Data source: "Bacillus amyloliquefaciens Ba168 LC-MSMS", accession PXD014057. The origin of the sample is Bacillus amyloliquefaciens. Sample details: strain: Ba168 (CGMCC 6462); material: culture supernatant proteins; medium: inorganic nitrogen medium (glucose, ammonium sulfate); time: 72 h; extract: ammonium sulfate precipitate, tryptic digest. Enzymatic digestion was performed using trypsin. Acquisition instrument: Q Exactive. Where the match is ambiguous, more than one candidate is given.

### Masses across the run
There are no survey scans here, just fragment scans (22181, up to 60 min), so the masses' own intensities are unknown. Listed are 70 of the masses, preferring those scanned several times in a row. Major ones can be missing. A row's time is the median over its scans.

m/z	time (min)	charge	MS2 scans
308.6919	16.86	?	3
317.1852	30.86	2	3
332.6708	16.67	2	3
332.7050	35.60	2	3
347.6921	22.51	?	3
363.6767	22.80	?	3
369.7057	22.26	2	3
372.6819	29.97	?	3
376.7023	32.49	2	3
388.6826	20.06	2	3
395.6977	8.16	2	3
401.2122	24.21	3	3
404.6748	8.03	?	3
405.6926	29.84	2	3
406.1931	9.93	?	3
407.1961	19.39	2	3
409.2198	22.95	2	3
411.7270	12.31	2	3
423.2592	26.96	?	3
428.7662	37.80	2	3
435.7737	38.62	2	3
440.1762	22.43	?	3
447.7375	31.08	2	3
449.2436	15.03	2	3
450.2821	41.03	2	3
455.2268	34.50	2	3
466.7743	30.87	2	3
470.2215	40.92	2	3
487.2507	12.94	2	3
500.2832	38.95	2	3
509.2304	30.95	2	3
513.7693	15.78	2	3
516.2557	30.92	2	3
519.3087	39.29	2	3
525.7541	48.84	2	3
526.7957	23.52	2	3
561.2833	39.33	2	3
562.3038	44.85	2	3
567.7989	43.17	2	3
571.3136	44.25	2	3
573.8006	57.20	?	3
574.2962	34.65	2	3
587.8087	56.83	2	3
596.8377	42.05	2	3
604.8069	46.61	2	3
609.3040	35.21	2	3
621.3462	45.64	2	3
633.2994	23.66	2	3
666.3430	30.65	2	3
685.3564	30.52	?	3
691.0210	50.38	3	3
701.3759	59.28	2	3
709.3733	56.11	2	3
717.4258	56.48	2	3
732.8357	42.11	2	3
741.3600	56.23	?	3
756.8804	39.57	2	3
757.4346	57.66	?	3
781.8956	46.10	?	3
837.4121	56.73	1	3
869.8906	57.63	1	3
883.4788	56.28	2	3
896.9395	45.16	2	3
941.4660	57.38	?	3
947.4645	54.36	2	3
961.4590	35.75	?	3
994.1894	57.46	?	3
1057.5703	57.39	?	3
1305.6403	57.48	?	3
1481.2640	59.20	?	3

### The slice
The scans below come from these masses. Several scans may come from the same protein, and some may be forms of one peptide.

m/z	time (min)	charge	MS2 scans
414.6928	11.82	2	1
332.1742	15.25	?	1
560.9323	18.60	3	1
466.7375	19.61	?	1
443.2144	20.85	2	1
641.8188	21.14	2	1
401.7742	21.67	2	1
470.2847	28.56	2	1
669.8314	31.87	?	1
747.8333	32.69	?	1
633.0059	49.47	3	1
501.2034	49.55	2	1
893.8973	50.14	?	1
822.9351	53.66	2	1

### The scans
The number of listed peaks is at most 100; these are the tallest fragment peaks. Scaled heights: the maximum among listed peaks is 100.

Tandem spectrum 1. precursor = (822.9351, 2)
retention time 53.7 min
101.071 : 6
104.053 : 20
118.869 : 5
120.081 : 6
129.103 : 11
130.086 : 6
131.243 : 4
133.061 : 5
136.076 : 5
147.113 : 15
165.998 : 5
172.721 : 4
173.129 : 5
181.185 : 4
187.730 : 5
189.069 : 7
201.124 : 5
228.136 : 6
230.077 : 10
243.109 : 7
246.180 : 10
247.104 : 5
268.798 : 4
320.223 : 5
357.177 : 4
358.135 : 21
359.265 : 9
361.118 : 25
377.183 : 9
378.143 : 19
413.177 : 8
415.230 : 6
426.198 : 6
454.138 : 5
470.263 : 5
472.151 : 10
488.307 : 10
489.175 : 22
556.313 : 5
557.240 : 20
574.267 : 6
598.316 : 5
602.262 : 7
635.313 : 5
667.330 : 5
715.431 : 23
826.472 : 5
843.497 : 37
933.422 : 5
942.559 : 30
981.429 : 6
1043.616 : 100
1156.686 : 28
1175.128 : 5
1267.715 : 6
Best match: MGGDQITVQNLEIVK
Reliability: confident
Also possible: none found
From: Large ribosomal subunit protein uL3 (rplC, A0AAP3YIP2)
Peak assignments: 101.071: immonium Q, 104.053: immonium M, 129.103: y1-H2O, 130.086: y1-NH3, 147.113: y1, 173.129: internal-TV-CO, 189.069: b2, 201.124: internal-TV, 228.136: internal-VQ, 230.077: internal-GGD, 243.109: internal-QN, 246.180: y2, 357.177: internal-DQI, 358.135: internal-GGDQ, 359.265: y3, 361.118: b4, 470.263: internal-NLEI, 472.151: b5-NH3, 488.307: y4, 489.175: b5, 574.267: a6, 602.262: b6, 715.431: y6, 826.472: y7-NH3, 843.497: y7, 942.559: y8, 1043.616: y9, 1156.686: y10, 1267.715: y11-NH3

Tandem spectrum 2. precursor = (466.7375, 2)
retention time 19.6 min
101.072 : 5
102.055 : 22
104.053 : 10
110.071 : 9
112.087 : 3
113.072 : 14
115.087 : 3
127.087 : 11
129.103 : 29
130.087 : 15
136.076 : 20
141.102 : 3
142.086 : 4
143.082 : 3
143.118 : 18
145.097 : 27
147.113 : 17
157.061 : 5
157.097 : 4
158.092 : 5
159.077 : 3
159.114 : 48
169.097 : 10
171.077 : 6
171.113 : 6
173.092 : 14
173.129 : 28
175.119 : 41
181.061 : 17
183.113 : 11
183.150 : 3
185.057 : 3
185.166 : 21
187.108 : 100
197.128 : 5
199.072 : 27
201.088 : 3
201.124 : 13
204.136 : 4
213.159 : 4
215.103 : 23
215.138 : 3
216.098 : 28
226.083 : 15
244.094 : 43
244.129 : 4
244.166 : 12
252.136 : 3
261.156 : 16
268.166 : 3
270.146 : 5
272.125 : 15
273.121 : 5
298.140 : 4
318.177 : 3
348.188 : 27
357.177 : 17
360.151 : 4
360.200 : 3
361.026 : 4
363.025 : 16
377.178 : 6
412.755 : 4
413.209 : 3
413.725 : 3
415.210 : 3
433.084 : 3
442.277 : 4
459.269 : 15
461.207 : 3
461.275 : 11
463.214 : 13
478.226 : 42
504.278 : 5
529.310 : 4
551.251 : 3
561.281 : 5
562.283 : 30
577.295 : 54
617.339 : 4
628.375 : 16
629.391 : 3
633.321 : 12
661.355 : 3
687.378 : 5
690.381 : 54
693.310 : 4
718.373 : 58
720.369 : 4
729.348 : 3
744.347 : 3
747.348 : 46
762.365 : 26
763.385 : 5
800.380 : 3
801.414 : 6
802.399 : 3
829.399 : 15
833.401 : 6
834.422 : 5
Best match: DVGVVDSGGK
Reliability: confident
Also possible: none found
From: DAK2 domain-containing protein (PV946_12575, A0AAP3YFT6)
Peak assignments: 129.103: y1-H2O, 130.087: y1-NH3, 147.113: y1, 187.108: a2, 204.136: y2, 215.103: b2, 244.129: a3, 261.156: y3, 272.125: b3, 348.188: y4, 463.214: y5, 562.283: y6, 661.355: y7, 718.373: y8, 729.348: b8

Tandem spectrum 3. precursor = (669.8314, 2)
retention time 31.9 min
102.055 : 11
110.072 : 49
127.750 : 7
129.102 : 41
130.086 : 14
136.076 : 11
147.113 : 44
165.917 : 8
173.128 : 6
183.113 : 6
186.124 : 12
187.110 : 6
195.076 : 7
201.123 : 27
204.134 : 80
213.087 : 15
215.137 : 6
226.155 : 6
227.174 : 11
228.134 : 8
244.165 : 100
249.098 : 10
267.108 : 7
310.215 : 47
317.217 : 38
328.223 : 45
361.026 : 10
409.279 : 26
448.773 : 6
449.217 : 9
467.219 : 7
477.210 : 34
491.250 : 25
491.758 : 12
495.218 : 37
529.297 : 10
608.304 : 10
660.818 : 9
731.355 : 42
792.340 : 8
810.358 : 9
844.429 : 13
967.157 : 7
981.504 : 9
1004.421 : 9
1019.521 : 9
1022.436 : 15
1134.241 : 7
Best match: EVEHIDSPDIGK
Reliability: possible
Also possible: EVEHLDSPDIGK (possible)
From: DAK2 domain-containing protein (PV946_12575, A0AAP3YFT6)
Peak assignments (top candidate): 102.055: a1, 110.072: immonium H, 129.102: y1-H2O, 130.086: y1-NH3, 147.113: y1, 186.124: y2-H2O, 187.110: y2-NH3, 201.123: a2, 204.134: y2, 213.087: internal-PD, 249.098: internal-EH-H2O, 267.108: internal-EH, 317.217: y3, 477.210: b4-H2O, 491.250: y9++, 495.218: b4, 529.297: y5, 608.304: b5, 660.818: precursor-H2O++, 731.355: y7, 792.340: b7-H2O, 810.358: b7, 844.429: y8, 981.504: y9, 1004.421: b9-H2O, 1022.436: b9

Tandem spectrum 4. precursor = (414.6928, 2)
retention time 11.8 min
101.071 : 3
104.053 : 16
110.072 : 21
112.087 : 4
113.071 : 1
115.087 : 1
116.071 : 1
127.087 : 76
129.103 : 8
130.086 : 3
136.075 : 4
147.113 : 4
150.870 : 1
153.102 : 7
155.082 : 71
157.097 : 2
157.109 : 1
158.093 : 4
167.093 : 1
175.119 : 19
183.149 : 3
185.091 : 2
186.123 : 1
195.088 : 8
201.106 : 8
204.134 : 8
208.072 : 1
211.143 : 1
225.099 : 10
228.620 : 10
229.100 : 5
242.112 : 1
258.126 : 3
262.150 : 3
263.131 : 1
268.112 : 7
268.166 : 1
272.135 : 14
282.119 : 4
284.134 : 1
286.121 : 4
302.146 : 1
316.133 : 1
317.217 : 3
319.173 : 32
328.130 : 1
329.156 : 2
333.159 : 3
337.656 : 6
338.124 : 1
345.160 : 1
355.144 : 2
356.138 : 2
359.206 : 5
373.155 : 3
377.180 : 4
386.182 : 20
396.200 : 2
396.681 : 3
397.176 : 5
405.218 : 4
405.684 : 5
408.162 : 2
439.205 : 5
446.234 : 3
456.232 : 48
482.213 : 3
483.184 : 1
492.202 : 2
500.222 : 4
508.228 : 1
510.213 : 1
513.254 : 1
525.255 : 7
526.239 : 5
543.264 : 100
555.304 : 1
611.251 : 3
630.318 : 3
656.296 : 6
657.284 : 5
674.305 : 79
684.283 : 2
Best match: GPMSHGSR
Reliability: confident
Also possible: none found
From: Large ribosomal subunit protein uL3 (rplC, A0AAP3YIP2)
Peak assignments: 104.053: immonium M, 110.072: immonium H, 112.087: immonium R-NH3, 127.087: a2, 155.082: b2, 157.109: y1-H2O, 158.093: y1-NH3, 167.093: internal-HG-CO, 175.119: y1, 195.088: internal-HG, 201.106: internal-PM-CO, 225.099: internal-SH, 228.620: y4++, 229.100: internal-PM, 258.126: a3, 262.150: y2, 263.131: y5-H2O++, 268.112: b3-H2O, 272.135: y5++, 282.119: internal-SHG, 286.121: b3, 302.146: y3-NH3, 316.133: internal-PMS, 319.173: y3, 337.656: y6++, 345.160: a4, 355.144: b4-H2O, 356.138: internal-MSH, 373.155: b4, 377.180: y7-H2O++, 386.182: y7++, 405.684: precursor-H2O++, 439.205: y4-NH3, 456.232: y4, 492.202: b5-H2O, 510.213: b5, 525.255: y5-H2O, 526.239: y5-NH3, 543.264: y5, 656.296: y6-H2O, 657.284: y6-NH3, 674.305: y6

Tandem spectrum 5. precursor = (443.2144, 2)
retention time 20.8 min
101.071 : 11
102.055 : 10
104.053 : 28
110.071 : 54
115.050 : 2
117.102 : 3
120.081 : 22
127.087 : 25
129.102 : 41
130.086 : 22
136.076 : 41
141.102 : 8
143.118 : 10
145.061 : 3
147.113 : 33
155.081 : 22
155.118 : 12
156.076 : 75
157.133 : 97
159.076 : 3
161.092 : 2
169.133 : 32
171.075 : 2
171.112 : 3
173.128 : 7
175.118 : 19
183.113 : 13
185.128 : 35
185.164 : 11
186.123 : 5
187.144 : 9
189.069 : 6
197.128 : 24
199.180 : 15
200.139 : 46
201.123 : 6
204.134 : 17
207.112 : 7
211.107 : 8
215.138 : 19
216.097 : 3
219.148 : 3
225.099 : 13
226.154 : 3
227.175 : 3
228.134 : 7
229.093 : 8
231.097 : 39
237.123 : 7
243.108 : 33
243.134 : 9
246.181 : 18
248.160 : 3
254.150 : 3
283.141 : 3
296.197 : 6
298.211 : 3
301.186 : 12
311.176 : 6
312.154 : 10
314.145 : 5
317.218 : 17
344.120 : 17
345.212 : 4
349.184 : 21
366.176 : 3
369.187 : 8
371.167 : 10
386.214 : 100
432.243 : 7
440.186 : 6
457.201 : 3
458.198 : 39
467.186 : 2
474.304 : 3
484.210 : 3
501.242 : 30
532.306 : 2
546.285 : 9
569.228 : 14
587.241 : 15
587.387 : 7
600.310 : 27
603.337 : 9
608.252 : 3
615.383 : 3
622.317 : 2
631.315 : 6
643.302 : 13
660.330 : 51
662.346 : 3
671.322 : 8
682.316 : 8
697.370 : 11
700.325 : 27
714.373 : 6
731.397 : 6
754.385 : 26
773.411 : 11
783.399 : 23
Best match: MGPVDPNR
Reliability: confident
Also possible: none found
From: Large ribosomal subunit protein uL3 (rplC, A0AAP3YIP2)
Peak assignments: 104.053: immonium M, 175.118: y1, 189.069: b2, 349.184: y6++, 369.187: y3-NH3, 386.214: y3, 484.210: y4-NH3, 501.242: y4, 600.310: y5, 697.370: y6, 754.385: y7

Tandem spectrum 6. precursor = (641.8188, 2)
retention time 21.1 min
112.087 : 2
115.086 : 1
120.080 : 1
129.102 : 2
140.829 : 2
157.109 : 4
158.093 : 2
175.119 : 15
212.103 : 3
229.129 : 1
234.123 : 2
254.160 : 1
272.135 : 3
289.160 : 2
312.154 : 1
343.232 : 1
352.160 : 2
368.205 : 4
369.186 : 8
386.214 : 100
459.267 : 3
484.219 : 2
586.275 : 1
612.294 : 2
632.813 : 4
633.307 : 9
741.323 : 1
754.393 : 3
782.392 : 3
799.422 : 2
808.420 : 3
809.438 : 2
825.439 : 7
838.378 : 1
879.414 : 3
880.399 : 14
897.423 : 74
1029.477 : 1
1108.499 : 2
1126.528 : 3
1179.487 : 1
Against scan 5, the neutral mass is about 397.21 Da heavier. Shared peaks include scan 5's y1 and y3. Moved by the same mass: scan 5's b2 to 586.275 (b6 here).
Best match: RPGSMGPVDPNR
Reliability: confident
Also possible: none found
From: Large ribosomal subunit protein uL3 (rplC, A0AAP3YIP2)
Peak assignments: 112.087: immonium R-NH3, 157.109: y1-H2O, 158.093: y1-NH3, 175.119: y1, 212.103: internal-PN, 254.160: b2, 272.135: y2-NH3, 289.160: y2, 312.154: internal-PVD, 368.205: y3-H2O, 369.186: y3-NH3, 386.214: y3, 484.219: y4-NH3, 586.275: b6, 632.813: precursor-H2O++, 633.307: precursor-NH3++, 782.392: b8, 879.414: b9-H2O, 880.399: b9-NH3, 897.423: b9, 1029.477: y10, 1126.528: y11

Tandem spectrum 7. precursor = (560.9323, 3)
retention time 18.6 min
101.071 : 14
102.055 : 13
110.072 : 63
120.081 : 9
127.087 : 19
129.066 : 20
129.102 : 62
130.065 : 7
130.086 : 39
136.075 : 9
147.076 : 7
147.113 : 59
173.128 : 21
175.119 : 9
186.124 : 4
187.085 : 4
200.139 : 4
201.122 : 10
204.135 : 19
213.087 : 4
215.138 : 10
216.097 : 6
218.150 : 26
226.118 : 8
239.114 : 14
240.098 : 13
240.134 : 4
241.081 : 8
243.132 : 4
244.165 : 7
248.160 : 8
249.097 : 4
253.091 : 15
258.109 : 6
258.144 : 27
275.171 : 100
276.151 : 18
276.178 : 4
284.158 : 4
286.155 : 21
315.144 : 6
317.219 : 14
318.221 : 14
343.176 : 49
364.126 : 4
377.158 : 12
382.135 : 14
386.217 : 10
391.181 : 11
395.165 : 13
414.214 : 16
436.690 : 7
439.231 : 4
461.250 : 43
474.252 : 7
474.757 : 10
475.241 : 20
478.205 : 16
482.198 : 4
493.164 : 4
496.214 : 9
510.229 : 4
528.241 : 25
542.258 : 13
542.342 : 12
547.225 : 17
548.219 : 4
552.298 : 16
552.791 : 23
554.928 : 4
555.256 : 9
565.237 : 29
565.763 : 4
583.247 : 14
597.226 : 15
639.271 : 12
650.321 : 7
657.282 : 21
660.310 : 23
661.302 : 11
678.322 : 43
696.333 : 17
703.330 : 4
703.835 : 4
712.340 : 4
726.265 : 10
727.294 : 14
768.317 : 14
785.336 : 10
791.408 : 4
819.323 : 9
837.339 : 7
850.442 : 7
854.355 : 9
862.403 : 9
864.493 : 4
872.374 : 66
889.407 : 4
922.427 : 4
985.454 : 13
Best match: EQHTSIISQEHDEK
Reliability: confident
Also possible: none found
From: DAK2 domain-containing protein (PV946_12575, A0AAP3YFT6)
Peak assignments: 101.071: immonium Q, 102.055: a1, 110.072: immonium H, 129.102: y1-H2O, 130.086: y1-NH3, 147.113: y1, 173.128: internal-SI-CO, 201.122: internal-SI, 216.097: internal-SQ, 239.114: internal-HT, 240.098: b2-H2O, 241.081: b2-NH3, 253.091: internal-HD, 258.109: b2, 258.144: y2-H2O, 276.151: y2, 364.126: internal-EHD-H2O, 377.158: b3-H2O, 382.135: internal-EHD, 391.181: y3, 395.165: b3, 436.690: y7++, 439.231: internal-HTSI, 478.205: b4-H2O, 482.198: internal-SQEH, 496.214: b4, 510.229: y4-H2O, 528.241: y4, 554.928: precursor-H2O+++, 555.256: precursor-NH3+++, 565.237: b5-H2O, 583.247: b5, 639.271: y5-H2O, 657.282: y5, 678.322: b6-H2O, 696.333: b6, 703.330: b12++, 703.835: y12-NH3++, 712.340: y12++, 768.317: y6-NH3, 785.336: y6, 791.408: b7-H2O, 854.355: y7-H2O, 872.374: y7, 985.454: y8

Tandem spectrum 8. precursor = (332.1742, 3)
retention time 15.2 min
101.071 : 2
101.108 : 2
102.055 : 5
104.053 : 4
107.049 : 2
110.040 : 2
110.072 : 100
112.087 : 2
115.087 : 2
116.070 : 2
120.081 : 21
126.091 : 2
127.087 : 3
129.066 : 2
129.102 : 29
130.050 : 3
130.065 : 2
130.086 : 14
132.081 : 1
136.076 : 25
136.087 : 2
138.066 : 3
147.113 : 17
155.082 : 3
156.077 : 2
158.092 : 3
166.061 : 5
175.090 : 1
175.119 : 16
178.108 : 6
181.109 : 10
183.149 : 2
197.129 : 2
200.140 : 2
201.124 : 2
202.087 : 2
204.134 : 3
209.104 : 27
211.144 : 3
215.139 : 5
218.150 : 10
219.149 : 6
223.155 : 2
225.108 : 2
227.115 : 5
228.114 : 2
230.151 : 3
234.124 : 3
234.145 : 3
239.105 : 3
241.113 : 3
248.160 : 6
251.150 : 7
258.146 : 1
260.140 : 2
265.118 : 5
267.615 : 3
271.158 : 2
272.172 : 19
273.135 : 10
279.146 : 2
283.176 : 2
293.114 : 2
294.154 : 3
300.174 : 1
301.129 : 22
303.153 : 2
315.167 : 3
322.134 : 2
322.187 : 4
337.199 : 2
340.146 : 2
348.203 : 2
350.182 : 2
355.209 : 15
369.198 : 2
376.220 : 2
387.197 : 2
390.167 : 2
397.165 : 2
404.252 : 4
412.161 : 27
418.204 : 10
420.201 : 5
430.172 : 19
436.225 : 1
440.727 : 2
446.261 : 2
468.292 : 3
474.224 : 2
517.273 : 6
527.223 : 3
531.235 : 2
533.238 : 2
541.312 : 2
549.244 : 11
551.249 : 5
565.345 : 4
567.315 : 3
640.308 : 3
Best match: HYEPIHAK
Reliability: confident
Also possible: none found
From: YtpI family protein (PV946_04190, A0AAP4DH88)
Peak assignments: 101.108: immonium K, 102.055: immonium E, 110.072: immonium H, 129.102: y1-H2O, 130.086: y1-NH3, 136.076: immonium Y, 147.113: y1, 178.108: y3++, 181.109: internal-HA-CO, 183.149: internal-PI-CO, 200.140: y2-H2O, 201.124: y2-NH3, 209.104: internal-HA, 211.144: internal-PI, 218.150: y2, 223.155: internal-IH-CO, 251.150: internal-IH, 265.118: internal-YE-CO, 273.135: a2, 283.176: y5++, 293.114: internal-YE, 301.129: b2, 322.187: internal-IHA, 337.199: y3-H2O, 348.203: internal-PIH, 355.209: y3, 390.167: internal-YEP, 412.161: b3-H2O, 430.172: b3, 468.292: y4, 527.223: b4, 565.345: y5, 640.308: b5

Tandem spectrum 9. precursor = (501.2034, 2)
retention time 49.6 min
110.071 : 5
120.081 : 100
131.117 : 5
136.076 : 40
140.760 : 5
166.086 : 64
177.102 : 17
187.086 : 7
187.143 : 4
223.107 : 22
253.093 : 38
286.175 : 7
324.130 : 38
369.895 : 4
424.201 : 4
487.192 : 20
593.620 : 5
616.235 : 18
Best match: DHAYEYGF
Reliability: confident
Also possible: none found
From: Peptidase M15 (BKP66_14765, A0AAP7N7C2)
Peak assignments: 110.071: immonium H, 120.081: immonium F, 136.076: immonium Y, 166.086: y1, 223.107: y2, 253.093: b2, 324.130: b3, 487.192: b4, 616.235: b5

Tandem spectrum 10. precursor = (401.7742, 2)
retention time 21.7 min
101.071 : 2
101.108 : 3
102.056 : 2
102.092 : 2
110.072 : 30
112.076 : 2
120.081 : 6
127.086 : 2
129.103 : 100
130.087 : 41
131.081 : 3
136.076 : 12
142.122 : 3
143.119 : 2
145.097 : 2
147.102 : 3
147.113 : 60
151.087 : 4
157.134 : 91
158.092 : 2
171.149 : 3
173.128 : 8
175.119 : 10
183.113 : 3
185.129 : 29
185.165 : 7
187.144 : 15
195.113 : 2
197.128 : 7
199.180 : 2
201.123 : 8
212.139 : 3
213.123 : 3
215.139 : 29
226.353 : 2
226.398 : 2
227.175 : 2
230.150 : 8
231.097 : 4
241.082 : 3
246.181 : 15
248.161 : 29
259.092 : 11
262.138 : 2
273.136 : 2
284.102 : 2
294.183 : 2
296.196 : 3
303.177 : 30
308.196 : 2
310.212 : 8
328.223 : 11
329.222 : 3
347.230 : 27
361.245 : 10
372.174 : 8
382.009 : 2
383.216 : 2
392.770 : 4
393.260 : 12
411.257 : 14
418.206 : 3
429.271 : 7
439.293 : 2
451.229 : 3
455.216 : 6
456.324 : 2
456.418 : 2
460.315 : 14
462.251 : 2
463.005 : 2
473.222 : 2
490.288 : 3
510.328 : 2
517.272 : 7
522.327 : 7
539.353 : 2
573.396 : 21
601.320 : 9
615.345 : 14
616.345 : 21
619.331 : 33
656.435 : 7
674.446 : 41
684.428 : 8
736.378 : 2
Best match: KTLITVK
Reliability: confident
Also possible: none found
From: Large ribosomal subunit protein uL3 (rplC, A0AAP3YIP2)
Peak assignments: 101.108: a1, 129.103: y1-H2O, 130.087: y1-NH3, 147.113: y1, 212.139: b2-H2O, 213.123: b2-NH3, 230.150: b2, 246.181: y2, 310.212: internal-TLI-H2O, 328.223: internal-TLI, 329.222: y3-H2O, 347.230: y3, 392.770: precursor-H2O++, 393.260: precursor-NH3++, 429.271: internal-TLIT, 439.293: b4-NH3, 456.324: b4, 460.315: y4, 539.353: b5-H2O, 573.396: y5, 656.435: b6, 674.446: y6

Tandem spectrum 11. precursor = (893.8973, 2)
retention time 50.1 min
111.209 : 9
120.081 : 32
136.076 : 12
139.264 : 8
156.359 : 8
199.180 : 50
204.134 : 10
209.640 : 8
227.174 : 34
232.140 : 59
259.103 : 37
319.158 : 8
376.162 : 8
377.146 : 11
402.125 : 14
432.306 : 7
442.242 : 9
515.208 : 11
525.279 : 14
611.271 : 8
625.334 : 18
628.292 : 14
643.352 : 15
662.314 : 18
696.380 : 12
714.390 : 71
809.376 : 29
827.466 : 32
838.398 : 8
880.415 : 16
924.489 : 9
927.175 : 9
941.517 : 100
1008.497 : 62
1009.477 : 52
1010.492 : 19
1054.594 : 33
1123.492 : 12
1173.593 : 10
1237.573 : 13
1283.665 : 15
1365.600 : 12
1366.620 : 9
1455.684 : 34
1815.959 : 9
Best match: SNGYELNEAFGNTADGK
Reliability: confident
Also possible: none found
From: Peptidase M15 (BKP66_14765, A0AAP7N7C2)
Peak assignments: 120.081: immonium F, 136.076: immonium Y, 204.134: y2, 259.103: b3, 319.158: y3, 662.314: y7, 809.376: y8, 880.415: y9, 1009.477: y10, 1123.492: y11

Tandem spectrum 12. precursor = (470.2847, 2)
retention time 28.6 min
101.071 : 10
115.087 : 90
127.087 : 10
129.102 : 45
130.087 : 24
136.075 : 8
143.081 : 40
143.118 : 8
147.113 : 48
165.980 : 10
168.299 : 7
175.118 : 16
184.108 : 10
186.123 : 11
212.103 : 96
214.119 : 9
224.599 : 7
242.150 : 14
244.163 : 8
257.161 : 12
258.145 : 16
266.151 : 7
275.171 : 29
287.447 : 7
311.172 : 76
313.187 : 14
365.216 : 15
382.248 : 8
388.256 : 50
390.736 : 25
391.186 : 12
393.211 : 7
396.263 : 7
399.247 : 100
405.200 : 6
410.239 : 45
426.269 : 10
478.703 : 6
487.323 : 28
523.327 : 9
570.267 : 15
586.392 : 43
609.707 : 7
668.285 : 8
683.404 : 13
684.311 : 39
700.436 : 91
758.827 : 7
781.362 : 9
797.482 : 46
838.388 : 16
Best match: AAPNVVLQK
Reliability: confident
Also possible: none found
From: Large ribosomal subunit protein uL3 (rplC, A0AAP3YIP2)
Peak assignments: 101.071: immonium Q, 115.087: a2, 129.102: y1-H2O, 130.087: y1-NH3, 143.081: b2, 147.113: y1, 184.108: internal-PN-CO, 186.123: internal-NV-CO, 212.103: internal-PN, 214.119: internal-NV, 242.150: internal-LQ, 244.163: y4++, 257.161: y2-H2O, 258.145: y2-NH3, 275.171: y2, 311.172: internal-PNV, 313.187: internal-NVV, 388.256: y3, 390.736: y7-NH3++, 399.247: y7++, 410.239: internal-PNVV, 426.269: internal-NVVL, 487.323: y4, 586.392: y5, 683.404: y6-NH3, 700.436: y6, 797.482: y7

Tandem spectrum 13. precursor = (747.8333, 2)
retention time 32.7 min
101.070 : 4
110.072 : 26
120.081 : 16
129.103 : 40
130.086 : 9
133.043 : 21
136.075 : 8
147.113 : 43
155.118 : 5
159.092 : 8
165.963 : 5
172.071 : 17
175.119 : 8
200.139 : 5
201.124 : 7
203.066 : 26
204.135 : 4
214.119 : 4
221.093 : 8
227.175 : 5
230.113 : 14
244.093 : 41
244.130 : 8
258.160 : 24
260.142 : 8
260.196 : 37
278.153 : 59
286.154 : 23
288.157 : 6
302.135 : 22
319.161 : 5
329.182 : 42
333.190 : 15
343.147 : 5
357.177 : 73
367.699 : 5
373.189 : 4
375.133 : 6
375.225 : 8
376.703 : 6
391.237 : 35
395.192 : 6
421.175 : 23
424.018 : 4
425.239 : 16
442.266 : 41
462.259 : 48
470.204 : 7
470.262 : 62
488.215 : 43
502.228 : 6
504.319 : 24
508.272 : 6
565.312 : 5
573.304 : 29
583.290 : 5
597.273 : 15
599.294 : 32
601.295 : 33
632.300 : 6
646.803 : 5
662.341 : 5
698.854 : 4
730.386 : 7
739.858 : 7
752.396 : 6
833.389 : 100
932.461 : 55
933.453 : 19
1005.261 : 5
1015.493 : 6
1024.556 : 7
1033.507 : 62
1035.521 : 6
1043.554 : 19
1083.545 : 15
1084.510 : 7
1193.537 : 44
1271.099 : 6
Best match: SDVC[+57.0215]TVSFHETGR
Reliability: confident
Also possible: none found
From: Acetoin utilization protein AcuC (BKP66_10955, A0AAP7N510)
Peak assignments: 110.072: immonium H, 120.081: immonium F, 133.043: immonium C(cam), 175.119: y1, 203.066: b2, 288.157: internal-TVS, 302.135: b3, 333.190: y3, 375.133: internal-DVC[+57.0215], 597.273: y10++, 599.294: y5, 646.803: y11++, 833.389: y7, 932.461: y8, 1015.493: y9-H2O, 1033.507: y9, 1193.537: y10

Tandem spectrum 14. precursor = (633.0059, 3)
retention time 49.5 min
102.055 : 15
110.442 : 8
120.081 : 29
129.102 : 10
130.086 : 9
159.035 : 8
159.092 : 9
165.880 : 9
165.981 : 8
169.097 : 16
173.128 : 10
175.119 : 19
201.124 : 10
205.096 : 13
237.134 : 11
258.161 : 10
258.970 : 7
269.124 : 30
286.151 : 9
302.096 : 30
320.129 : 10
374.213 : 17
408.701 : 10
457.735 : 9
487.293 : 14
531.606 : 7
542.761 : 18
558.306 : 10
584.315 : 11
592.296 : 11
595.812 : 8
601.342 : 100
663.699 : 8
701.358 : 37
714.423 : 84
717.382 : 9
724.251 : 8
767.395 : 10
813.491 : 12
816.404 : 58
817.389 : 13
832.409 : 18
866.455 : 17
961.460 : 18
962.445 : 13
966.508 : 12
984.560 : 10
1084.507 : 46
Best match: VHIHAEEPGNVLNLAQR
Reliability: confident
Also possible: none found
From: DAK2 domain-containing protein (PV946_12575, A0AAP3YFT6)
Peak assignments: 102.055: immonium E, 175.119: y1, 237.134: b2, 269.124: internal-PGN, 286.151: y2-NH3, 374.213: y3, 408.701: b7++, 487.293: y4, 542.761: b10++, 558.306: b5, 584.315: y5-NH3, 592.296: b11++, 601.342: y5, 714.423: y6, 813.491: y7, 816.404: b7, 984.560: y9, 1084.507: b10

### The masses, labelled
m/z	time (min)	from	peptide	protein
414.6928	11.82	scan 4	GPMSHGSR	rplC
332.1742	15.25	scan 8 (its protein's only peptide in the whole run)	HYEPIHAK	YtpI family protein (A0AAP4DH88) (rests on one peptide)
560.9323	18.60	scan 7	EQHTSIISQEHDEK	DAK2 domain-containing protein (A0AAP3YFT6)
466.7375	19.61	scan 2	DVGVVDSGGK	DAK2 domain-containing protein (A0AAP3YFT6)
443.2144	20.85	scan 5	MGPVDPNR	rplC
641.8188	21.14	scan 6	RPGSMGPVDPNR	rplC
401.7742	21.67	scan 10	KTLITVK	rplC
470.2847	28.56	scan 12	AAPNVVLQK	rplC
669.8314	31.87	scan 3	EVEHIDSPDIGK (I or L uncertain)	DAK2 domain-containing protein (A0AAP3YFT6)
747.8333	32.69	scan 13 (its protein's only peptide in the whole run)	SDVC[+57.0215]TVSFHETGR	Acetoin utilization protein AcuC (A0AAP7N510) (rests on one peptide)
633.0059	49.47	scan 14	VHIHAEEPGNVLNLAQR	DAK2 domain-containing protein (A0AAP3YFT6)
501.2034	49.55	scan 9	DHAYEYGF	Peptidase M15 (A0AAP7N7C2)
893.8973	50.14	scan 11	SNGYELNEAFGNTADGK	Peptidase M15 (A0AAP7N7C2)
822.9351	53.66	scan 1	MGGDQITVQNLEIVK	rplC

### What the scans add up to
- Scans 1, 4, 5, 6, 10 and 12: 6 peptides of Large ribosomal subunit protein uL3 (rplC, A0AAP3YIP2). These scans cover residues 30-38, 131-138, 142-153, 164-178 and 197-203 of its 209 residues.
- Scans 2, 3, 7 and 14: 4 peptides of DAK2 domain-containing protein (PV946_12575, A0AAP3YFT6). These scans cover residues 56-67, 181-190, 284-300 and 314-327 of its 555 residues.
- Scans 9 and 11: 2 peptides of Peptidase M15 (BKP66_14765, A0AAP7N7C2). These scans cover residues 196-212 and 216-223 of its 272 residues.